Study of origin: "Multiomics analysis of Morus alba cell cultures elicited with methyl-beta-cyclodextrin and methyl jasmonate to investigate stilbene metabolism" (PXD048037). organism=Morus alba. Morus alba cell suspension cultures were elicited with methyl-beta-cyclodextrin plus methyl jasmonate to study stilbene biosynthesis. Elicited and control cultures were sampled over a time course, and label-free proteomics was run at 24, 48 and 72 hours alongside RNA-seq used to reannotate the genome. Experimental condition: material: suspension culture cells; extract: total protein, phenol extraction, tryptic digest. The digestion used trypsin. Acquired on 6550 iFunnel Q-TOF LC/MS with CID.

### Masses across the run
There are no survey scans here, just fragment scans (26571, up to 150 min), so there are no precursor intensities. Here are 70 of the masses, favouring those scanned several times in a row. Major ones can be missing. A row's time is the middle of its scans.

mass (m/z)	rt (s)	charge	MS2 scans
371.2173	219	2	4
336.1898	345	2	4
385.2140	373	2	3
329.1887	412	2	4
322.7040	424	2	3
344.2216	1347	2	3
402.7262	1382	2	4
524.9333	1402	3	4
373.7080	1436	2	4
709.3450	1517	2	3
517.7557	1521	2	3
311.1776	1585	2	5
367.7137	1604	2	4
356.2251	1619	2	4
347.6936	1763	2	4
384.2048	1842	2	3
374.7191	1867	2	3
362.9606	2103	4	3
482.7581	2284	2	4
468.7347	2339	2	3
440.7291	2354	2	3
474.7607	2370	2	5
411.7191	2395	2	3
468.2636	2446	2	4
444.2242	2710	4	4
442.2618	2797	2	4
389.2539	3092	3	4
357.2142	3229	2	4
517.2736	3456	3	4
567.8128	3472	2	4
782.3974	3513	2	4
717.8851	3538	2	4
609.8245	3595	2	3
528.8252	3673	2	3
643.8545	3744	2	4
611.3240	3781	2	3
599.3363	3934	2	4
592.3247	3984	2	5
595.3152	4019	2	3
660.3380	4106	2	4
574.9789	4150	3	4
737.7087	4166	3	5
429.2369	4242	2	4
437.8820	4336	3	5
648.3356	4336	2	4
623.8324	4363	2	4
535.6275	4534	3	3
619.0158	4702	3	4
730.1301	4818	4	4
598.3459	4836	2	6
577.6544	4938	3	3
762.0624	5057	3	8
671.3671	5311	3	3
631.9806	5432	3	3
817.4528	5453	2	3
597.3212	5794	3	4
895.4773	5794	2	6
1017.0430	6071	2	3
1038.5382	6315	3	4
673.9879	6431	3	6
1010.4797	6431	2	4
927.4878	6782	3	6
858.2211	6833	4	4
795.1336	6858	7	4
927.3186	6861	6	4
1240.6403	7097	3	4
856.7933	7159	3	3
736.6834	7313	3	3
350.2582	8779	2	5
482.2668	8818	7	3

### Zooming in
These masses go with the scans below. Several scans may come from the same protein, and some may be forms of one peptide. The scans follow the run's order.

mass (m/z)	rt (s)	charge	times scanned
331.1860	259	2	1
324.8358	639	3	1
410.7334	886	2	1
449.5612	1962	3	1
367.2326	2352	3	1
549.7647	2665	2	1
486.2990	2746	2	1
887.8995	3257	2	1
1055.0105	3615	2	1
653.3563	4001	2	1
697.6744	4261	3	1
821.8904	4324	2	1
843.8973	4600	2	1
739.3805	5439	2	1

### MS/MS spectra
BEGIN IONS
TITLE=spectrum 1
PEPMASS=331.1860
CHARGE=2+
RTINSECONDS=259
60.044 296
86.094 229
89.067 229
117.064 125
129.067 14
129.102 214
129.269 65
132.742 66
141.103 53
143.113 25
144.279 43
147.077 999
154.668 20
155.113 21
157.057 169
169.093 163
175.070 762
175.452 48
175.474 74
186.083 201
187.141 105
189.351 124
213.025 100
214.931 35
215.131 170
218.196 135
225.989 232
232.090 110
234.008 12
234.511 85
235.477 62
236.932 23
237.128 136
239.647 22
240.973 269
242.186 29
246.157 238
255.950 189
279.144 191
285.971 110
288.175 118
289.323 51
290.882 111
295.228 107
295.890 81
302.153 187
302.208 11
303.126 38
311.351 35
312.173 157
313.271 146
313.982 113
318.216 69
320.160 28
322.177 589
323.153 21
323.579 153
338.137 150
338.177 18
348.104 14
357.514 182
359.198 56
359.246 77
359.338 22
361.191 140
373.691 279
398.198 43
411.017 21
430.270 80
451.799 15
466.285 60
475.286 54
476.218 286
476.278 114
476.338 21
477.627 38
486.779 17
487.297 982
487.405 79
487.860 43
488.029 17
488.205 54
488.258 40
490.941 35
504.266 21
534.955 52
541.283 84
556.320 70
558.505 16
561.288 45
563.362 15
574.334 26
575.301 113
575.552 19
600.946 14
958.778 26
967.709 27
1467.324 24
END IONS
Match: SSGAIAR
Match confidence: probable
Peak annotations:
246.157 y2
359.246 y3
430.270 y4
487.297 y5
574.334 y6
175.070 b2
232.090 b3
303.126 b4
556.320 y6-H2O
398.198 b5-H2O
60.044 a1
147.077 a2
322.177 parent-H2O++
86.094 imm(L/I)

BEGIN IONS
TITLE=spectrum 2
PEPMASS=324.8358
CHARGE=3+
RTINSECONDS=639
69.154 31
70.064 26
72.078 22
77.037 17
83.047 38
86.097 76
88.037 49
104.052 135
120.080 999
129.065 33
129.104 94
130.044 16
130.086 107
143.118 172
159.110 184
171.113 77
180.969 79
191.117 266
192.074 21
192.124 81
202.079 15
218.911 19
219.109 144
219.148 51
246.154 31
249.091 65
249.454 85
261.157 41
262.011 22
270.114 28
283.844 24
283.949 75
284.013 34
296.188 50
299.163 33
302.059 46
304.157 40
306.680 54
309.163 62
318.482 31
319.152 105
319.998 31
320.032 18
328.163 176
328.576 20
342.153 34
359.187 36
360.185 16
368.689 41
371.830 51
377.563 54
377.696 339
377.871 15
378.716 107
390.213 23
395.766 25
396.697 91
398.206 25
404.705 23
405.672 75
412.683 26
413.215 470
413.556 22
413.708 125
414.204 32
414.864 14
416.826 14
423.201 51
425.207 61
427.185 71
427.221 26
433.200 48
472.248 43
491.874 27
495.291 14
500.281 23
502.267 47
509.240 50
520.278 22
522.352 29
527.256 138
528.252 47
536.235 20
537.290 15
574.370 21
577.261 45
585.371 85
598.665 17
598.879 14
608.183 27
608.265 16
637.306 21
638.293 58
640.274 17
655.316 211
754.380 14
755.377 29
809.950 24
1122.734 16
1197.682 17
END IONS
Match: FAVQEHNK
Match confidence: secure
Peak annotations:
261.157 y2
527.256 y4
655.316 y5
328.163 y5++
754.380 y6
377.696 y6++
413.215 y7++
219.109 b2
129.104 y1-H2O
130.086 y1-NH3
509.240 y4-H2O
637.306 y5-H2O
638.293 y5-NH3
319.152 y5-H2O++
368.689 y6-H2O++
404.705 y7-NH3++
191.117 a2
143.118 AV-CO internal
171.113 AV internal
72.078 imm(V)
120.080 imm(F)

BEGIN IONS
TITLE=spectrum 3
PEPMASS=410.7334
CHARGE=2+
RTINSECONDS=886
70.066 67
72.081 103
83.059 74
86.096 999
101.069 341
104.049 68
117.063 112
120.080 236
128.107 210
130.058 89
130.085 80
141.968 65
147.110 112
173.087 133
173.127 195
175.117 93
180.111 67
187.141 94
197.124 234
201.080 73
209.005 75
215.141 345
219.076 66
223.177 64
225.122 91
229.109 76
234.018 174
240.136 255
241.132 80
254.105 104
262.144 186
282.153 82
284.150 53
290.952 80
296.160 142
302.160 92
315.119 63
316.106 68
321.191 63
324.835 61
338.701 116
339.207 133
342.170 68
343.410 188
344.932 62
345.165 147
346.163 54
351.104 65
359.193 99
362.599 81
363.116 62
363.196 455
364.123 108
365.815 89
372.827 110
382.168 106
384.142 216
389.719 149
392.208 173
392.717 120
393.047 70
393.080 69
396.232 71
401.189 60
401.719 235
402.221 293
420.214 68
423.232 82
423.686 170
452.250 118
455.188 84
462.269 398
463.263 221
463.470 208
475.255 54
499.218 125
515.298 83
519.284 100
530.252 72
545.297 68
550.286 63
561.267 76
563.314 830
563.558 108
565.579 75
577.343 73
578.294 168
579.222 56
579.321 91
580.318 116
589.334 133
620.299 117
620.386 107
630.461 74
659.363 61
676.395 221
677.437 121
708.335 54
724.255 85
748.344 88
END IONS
Match: (carb)-TLTVSTR
Match confidence: probable
Peak annotations:
175.117 y1
363.196 y3
462.269 y4
563.314 y5
676.395 y6
338.701 y6++
359.193 b3
545.297 b5
659.363 y6-NH3
240.136 b2-H2O
401.719 parent-H2O++
402.221 parent-NH3++
72.081 imm(V)
86.096 imm(L/I)

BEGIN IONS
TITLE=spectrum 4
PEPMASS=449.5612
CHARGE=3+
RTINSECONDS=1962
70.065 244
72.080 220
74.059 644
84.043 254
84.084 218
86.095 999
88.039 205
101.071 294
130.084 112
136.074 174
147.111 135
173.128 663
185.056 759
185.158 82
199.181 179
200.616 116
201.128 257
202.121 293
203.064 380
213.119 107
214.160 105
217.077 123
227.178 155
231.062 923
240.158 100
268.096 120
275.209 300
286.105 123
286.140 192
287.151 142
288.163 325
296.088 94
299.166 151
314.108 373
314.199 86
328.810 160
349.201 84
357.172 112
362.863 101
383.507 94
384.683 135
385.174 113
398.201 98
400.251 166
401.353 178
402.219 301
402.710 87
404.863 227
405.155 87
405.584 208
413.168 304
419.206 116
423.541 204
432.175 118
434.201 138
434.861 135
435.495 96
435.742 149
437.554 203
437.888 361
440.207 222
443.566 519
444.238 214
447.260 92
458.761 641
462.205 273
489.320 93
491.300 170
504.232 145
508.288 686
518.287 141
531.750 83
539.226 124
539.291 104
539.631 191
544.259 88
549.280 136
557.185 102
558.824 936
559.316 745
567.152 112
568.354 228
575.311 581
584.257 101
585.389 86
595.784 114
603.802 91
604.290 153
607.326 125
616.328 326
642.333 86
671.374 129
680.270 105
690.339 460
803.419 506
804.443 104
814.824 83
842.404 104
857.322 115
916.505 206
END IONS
Match: DDTVILDGAGDKK
Match confidence: probable
Peak annotations:
147.111 y1
74.059 y1++
275.209 y2
447.260 y4
518.287 y5
575.311 y6
288.163 y6++
690.339 y7
803.419 y8
402.219 y8++
916.505 y9
458.761 y9++
508.288 y10++
558.824 y11++
616.328 y12++
231.062 b2
544.259 b5
130.084 y1-NH3
607.326 y12-H2O++
413.168 b4-H2O
88.039 a1
203.064 a2
443.566 parent-H2O+++
286.140 LDG internal
72.080 imm(V)
86.095 imm(L/I)

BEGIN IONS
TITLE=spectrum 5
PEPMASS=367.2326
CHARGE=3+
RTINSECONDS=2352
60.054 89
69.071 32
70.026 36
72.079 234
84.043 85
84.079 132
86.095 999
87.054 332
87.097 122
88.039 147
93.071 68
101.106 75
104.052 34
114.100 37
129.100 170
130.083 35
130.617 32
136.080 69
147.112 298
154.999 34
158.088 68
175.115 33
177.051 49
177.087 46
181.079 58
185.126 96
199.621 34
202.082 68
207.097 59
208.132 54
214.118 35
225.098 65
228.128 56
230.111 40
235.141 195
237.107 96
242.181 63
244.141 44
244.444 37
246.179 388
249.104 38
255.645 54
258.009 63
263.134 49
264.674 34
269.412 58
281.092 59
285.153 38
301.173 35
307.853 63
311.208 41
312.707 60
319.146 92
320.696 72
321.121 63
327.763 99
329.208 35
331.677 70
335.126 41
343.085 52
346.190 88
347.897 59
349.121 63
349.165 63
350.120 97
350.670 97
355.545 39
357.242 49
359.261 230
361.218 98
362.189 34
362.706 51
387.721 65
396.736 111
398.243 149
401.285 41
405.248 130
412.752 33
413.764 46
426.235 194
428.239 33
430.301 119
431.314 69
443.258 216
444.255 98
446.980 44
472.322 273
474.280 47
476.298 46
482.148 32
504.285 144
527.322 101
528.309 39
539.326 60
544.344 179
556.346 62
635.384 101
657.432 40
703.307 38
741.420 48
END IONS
Match: KISNLNAIVK
Match confidence: secure
Peak annotations:
147.112 y1
246.179 y2
359.261 y3
430.301 y4
544.344 y5
657.432 y6
242.181 b2
443.258 b4
556.346 b5
741.420 b7
527.322 y5-NH3
311.208 b3-H2O
426.235 b4-NH3
539.326 b5-NH3
362.706 b7-NH3++
101.106 a1
72.079 imm(V)
84.079 imm(K-NH3)
86.095 imm(L/I)
87.054 imm(N)
87.097 imm(L/I) M+1

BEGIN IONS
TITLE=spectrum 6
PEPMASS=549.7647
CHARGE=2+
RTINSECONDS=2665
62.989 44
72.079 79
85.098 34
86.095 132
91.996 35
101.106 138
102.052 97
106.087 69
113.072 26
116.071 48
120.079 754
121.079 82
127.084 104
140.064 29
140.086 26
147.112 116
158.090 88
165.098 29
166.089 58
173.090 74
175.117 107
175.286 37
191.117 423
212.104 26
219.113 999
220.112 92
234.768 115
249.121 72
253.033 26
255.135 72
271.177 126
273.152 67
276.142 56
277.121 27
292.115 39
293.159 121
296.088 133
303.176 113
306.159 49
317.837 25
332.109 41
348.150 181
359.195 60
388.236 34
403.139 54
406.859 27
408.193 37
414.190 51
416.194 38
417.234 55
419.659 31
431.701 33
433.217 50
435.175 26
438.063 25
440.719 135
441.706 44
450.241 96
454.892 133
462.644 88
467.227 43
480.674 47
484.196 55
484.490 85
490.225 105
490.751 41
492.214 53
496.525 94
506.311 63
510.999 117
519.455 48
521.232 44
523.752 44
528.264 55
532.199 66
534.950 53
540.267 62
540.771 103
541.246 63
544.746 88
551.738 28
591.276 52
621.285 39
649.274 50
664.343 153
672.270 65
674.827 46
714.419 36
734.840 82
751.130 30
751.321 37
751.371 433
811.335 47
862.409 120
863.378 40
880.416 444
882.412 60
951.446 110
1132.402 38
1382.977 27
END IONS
Match: FAESDVFQR
Match confidence: secure
Peak annotations:
175.117 y1
303.176 y2
450.241 y3
664.343 y5
751.371 y6
880.416 y7
440.719 y7++
951.446 y8
219.113 b2
348.150 b3
649.274 b6
158.090 y1-NH3
433.217 y3-NH3
862.409 y7-H2O
863.378 y7-NH3
431.701 y7-H2O++
467.227 y8-H2O++
532.199 b5-H2O
191.117 a2
621.285 a6
541.246 parent-NH3++
332.109 ESD internal
490.225 DVFQ internal
72.079 imm(V)
120.079 imm(F)

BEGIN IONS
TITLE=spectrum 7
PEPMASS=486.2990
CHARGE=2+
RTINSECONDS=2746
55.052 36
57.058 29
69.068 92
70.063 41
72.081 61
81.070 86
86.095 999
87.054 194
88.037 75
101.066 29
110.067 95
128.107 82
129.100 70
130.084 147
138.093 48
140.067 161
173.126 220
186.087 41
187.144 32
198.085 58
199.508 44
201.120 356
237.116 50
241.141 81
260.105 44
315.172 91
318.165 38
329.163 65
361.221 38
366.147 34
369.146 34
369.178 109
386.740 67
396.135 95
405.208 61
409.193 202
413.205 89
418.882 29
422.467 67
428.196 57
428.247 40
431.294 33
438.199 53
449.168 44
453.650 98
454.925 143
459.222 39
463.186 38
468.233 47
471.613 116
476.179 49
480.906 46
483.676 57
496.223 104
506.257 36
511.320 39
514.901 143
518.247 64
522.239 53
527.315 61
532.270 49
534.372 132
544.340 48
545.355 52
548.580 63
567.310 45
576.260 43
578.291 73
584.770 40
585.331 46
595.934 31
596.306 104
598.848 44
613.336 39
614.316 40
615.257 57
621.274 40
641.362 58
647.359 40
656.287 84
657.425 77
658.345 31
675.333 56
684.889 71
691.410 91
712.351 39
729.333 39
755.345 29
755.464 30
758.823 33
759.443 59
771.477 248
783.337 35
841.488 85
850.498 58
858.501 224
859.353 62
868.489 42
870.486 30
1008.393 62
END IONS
Against scan 5, this peptide measures about 128.09 Da lighter. The peaks in common include scan 5's y5 and y6. Shifted by that mass: scan 5's b4 to 315.172 (b3 here), b5 to 428.247 (b4 here), b7 to 613.336 (b6 here).
Match: ISNLNAIVK
Match confidence: secure
Peak annotations:
544.340 y5
657.425 y6
771.477 y7
858.501 y8
201.120 b2
315.172 b3
428.247 b4
613.336 b6
130.084 y1-NH3
527.315 y5-NH3
841.488 y8-NH3
596.306 b6-NH3
173.126 a2
585.331 a6
72.081 imm(V)
86.095 imm(L/I)
87.054 imm(N)

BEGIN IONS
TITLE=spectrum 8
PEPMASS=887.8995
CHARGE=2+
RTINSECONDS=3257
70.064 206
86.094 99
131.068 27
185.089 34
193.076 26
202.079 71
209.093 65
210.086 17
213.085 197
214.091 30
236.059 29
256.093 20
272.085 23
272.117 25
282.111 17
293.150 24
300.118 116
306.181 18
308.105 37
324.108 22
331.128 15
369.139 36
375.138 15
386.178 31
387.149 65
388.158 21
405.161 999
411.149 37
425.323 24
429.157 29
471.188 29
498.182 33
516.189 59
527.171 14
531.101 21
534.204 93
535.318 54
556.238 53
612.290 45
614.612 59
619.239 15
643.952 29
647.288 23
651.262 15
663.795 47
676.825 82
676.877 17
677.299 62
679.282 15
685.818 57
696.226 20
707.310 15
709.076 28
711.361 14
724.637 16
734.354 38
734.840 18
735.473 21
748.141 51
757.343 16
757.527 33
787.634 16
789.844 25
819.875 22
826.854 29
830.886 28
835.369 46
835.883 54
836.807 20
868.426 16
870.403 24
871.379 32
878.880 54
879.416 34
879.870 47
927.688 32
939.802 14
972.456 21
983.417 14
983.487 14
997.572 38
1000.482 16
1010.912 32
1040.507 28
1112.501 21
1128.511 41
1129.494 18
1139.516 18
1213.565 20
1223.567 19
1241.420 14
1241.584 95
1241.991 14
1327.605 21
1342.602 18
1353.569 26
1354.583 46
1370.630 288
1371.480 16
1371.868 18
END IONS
Match: NSEGTFHLNQIEPDSS
Match confidence: secure
Peak annotations:
308.105 y3
405.161 y4
534.204 y5
647.288 y6
1139.516 y10
830.886 y15++
202.079 b2
331.128 b3
1128.511 b10
1241.584 b11
1370.630 b12
685.818 b12++
734.354 b13++
835.369 b15++
387.149 y4-H2O
516.189 y5-H2O
757.343 y7-H2O
871.379 y8-H2O
471.188 b5-H2O
619.239 b6-NH3
983.417 b9-NH3
556.238 b10-NH3++
1223.567 b11-H2O
612.290 b11-H2O++
676.825 b12-H2O++
677.299 b12-NH3++
826.854 b15-NH3++
878.880 parent-H2O++
213.085 PD internal
300.118 PDS internal
429.157 EPDS internal
70.064 imm(P)
86.094 imm(L/I)

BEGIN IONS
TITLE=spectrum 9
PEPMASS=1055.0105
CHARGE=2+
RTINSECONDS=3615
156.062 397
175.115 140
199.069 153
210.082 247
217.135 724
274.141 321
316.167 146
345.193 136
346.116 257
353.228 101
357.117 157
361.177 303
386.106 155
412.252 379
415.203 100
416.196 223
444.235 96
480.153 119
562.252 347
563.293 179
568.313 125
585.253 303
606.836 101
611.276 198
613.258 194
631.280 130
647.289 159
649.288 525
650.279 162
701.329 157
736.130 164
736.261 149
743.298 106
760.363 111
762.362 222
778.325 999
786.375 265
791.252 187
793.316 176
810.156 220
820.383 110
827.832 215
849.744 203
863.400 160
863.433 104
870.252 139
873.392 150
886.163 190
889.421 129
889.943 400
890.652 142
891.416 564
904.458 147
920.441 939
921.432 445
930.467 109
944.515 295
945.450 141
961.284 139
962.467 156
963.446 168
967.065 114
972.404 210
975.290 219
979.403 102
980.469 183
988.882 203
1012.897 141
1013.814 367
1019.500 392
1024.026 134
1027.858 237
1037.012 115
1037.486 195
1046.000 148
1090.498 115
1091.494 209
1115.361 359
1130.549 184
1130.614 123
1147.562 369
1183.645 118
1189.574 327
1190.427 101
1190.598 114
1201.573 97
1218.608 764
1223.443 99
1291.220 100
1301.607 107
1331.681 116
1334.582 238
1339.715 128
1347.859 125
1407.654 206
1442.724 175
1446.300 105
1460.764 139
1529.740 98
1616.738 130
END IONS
Match: MISTSEEIAQVGTISSNGER
Match confidence: secure
Peak annotations:
175.115 y1
361.177 y3
562.252 y5
762.362 y7
863.433 y8
920.441 y9
1019.500 y10
1147.562 y11
1218.608 y12
1331.681 y13
889.421 y17++
649.288 b6
778.325 b7
891.416 b8
962.467 b9
1090.498 b10
1189.574 b11
1130.549 y11-NH3
1201.573 y12-NH3
786.375 y15-H2O++
980.469 y19-H2O++
415.203 b4-H2O
631.280 b6-H2O
873.392 b8-H2O
1442.724 b14-H2O
1529.740 b15-H2O
217.135 a2
1046.000 parent-H2O++
412.252 IAQV internal

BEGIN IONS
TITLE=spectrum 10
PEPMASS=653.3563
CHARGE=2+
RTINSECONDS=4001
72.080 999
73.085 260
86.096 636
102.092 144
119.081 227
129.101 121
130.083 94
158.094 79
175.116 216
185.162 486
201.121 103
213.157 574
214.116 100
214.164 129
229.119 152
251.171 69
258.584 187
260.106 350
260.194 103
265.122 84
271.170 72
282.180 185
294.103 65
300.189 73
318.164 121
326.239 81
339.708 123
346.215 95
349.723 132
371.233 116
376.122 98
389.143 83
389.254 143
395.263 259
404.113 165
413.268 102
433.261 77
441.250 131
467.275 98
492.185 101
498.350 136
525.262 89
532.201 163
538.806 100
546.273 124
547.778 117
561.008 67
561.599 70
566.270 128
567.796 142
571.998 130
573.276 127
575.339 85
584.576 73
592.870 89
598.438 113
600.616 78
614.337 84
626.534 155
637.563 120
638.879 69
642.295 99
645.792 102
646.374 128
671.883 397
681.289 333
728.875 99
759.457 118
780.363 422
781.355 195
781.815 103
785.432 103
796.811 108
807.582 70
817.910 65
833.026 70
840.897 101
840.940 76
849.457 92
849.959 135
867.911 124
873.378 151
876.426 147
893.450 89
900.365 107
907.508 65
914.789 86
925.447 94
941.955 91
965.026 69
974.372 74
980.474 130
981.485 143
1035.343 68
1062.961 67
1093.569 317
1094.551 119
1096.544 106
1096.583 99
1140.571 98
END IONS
Match: VLLSIVDNYNR
Match confidence: probable
Peak annotations:
175.116 y1
566.270 y4
681.289 y5
780.363 y6
893.450 y7
980.474 y8
1093.569 y9
213.157 b2
326.239 b3
413.268 b4
158.094 y1-NH3
876.426 y7-NH3
395.263 b4-H2O
185.162 a2
282.180 SIV-H2O internal
300.189 SIV internal
72.080 imm(V)
86.096 imm(L/I)
981.485 y8 M+1

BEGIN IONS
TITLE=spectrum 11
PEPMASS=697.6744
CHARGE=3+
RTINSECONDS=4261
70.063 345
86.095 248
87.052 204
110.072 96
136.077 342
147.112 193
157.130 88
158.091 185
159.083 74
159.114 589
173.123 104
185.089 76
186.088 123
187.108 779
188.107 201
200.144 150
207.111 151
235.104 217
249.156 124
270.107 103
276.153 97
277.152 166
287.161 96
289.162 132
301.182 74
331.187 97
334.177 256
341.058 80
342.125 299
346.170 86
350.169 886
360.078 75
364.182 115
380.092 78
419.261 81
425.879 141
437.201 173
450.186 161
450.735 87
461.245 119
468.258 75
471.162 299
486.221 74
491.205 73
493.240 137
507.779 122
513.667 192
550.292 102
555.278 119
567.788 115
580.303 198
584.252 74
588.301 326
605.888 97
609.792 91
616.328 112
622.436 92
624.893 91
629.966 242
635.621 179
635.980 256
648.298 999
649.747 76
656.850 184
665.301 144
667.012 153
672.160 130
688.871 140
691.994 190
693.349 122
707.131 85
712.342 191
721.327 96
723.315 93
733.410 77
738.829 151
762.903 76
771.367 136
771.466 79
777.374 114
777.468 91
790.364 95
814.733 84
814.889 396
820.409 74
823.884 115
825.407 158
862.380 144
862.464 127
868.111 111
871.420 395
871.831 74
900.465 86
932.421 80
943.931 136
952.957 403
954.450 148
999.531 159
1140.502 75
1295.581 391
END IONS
Match: SVYLSFVPDEEIGGHGGAEK
Match confidence: secure
Peak annotations:
147.112 y1
276.153 y2
712.342 y8
825.407 y9
954.450 y10
1295.581 y13
648.298 y13++
771.367 y15++
814.889 y16++
871.420 y17++
952.957 y18++
187.108 b2
350.169 b3
550.292 b5
943.931 y18-H2O++
159.114 a2
691.994 parent-NH3+++
186.088 GGA internal
334.177 SFV internal
584.252 PDEEI internal
70.063 imm(P)
86.095 imm(L/I)
110.072 imm(H)
136.077 imm(Y)

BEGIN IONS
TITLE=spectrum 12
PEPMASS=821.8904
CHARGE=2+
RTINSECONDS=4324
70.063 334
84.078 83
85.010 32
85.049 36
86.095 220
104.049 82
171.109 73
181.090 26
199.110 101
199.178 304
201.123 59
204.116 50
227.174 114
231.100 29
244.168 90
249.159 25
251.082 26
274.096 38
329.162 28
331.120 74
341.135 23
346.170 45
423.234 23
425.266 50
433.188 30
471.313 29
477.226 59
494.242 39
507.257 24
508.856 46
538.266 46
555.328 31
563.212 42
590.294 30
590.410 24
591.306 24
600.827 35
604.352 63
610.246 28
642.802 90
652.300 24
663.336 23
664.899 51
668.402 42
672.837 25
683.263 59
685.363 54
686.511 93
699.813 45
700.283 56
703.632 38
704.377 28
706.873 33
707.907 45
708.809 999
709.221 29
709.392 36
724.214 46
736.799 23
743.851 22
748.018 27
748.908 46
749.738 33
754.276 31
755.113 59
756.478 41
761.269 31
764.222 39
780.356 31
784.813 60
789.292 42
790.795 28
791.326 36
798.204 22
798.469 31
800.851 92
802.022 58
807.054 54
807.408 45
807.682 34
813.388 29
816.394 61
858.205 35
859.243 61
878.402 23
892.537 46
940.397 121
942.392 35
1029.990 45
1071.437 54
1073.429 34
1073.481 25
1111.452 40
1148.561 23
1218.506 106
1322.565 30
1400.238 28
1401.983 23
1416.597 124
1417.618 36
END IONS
Match: IIPTFMC(cam)QGGDFTR
Match confidence: secure
Peak annotations:
423.234 y3
538.266 y4
652.300 y6
780.356 y7
940.397 y8
1071.437 y9
1218.506 y10
1416.597 y12
708.809 y12++
227.174 b2
699.813 y12-H2O++
700.283 y12-NH3++
685.363 b6-H2O
199.178 a2
813.388 parent-NH3++
199.110 PT internal
70.063 imm(P)
86.095 imm(L/I)

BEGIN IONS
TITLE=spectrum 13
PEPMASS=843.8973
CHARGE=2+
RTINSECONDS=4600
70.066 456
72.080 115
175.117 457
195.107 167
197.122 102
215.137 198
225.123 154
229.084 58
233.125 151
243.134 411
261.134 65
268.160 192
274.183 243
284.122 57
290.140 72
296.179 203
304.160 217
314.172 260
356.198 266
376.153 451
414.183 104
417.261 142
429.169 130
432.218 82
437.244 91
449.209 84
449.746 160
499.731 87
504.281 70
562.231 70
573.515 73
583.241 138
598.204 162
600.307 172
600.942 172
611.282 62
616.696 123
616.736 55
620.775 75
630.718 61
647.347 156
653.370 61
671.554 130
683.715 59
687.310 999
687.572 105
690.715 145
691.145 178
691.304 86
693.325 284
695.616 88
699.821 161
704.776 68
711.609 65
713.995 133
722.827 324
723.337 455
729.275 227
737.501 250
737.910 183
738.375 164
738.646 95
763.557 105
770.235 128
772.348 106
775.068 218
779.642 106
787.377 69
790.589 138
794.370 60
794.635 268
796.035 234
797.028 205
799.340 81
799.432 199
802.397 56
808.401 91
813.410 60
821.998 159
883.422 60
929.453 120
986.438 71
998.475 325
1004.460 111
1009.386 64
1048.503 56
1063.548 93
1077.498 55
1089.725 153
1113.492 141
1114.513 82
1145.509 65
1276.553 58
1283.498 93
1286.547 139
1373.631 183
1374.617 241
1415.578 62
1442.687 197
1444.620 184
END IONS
Match: ELAPYDPDWYYVR
Match confidence: secure
Peak annotations:
175.117 y1
274.183 y2
437.244 y3
600.307 y4
998.475 y7
499.731 y7++
1113.492 y8
1276.553 y9
1373.631 y10
687.310 y10++
1444.620 y11
722.827 y11++
243.134 b2
314.172 b3
883.422 y6-H2O
225.123 b2-H2O
215.137 a2
70.066 imm(P)
72.080 imm(V)

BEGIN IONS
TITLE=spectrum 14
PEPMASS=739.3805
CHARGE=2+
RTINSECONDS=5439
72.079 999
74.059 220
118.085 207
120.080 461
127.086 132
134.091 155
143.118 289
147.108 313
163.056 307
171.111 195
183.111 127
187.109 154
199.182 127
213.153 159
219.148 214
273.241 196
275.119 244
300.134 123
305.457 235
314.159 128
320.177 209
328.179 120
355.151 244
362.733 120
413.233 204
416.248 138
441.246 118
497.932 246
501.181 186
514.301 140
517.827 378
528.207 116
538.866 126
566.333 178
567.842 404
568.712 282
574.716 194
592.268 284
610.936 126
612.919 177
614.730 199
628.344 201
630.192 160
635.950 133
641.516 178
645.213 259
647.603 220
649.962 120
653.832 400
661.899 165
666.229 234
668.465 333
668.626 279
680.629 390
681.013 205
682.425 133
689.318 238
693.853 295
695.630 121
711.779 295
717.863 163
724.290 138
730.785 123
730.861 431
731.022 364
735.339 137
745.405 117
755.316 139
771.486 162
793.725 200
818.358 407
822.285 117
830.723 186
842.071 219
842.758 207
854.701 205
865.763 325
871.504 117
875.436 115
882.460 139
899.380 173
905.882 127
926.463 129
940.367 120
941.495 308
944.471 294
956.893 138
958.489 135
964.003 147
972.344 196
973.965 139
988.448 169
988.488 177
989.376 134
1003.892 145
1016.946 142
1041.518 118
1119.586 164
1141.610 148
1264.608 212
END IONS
Match: unknown

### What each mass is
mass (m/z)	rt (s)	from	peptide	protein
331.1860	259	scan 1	SSGAIAR	40S ribosomal protein S19-1 (W9QIN8)
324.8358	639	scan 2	FAVQEHNK	Cysteine proteinase inhibitor (W9RNY7)
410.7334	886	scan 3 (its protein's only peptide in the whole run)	(carb)-TLTVSTR	Zinc finger CCCH domain-containing protein 30 (W9QSN9) (rests on one peptide)
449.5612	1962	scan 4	DDTVILDGAGDKK	Chaperonin CPN60-2 (W9SB24)
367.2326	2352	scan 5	KISNLNAIVK	Chaperonin CPN60-2 (W9SB24)
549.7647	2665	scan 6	FAESDVFQR	Peptidase M20 dimerisation domain-containing protein (W9R3V0)
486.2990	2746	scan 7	ISNLNAIVK	Chaperonin CPN60-2 (W9SB24)
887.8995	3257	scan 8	NSEGTFHLNQIEPDSS	Cysteine proteinase inhibitor (W9RNY7)
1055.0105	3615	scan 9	MISTSEEIAQVGTISSNGER	Chaperonin CPN60-2 (W9SB24)
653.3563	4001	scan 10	VLLSIVDNYNR	Putative 26S proteasome non-ATPase regulatory subunit 7 (W9R630)
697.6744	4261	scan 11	SVYLSFVPDEEIGGHGGAEK	Peptidase M20 dimerisation domain-containing protein (W9R3V0)
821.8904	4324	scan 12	IIPTFMC(cam)QGGDFTR	Peptidyl-prolyl cis-trans isomerase (W9RQR8)
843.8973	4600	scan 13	ELAPYDPDWYYVR	40S ribosomal protein S19-1 (W9QIN8)
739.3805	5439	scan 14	no label	-

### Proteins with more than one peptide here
- Scans 1 and 13: 2 peptides of 40S ribosomal protein S19-1 (L484_021008, W9QIN8, Morus notabilis). These scans cover residues 45-57 and 96-102 of its 143 residues.
- Scans 2 and 8: 2 peptides of Cysteine proteinase inhibitor (L484_024003, W9RNY7, Morus notabilis). These scans cover residues 60-67 and 224-239 of its 239 residues.
- Scans 4, 5, 7 and 9: 4 peptides of Chaperonin CPN60-2 (L484_015157, W9SB24, Morus notabilis). These scans cover residues 168-187, 257-266 and 359-371 of its 574 residues.
- Scans 6 and 11: 2 peptides of Peptidase M20 dimerisation domain-containing protein (L484_002939, W9R3V0, Morus notabilis). These scans cover residues 162-190 of its 469 residues.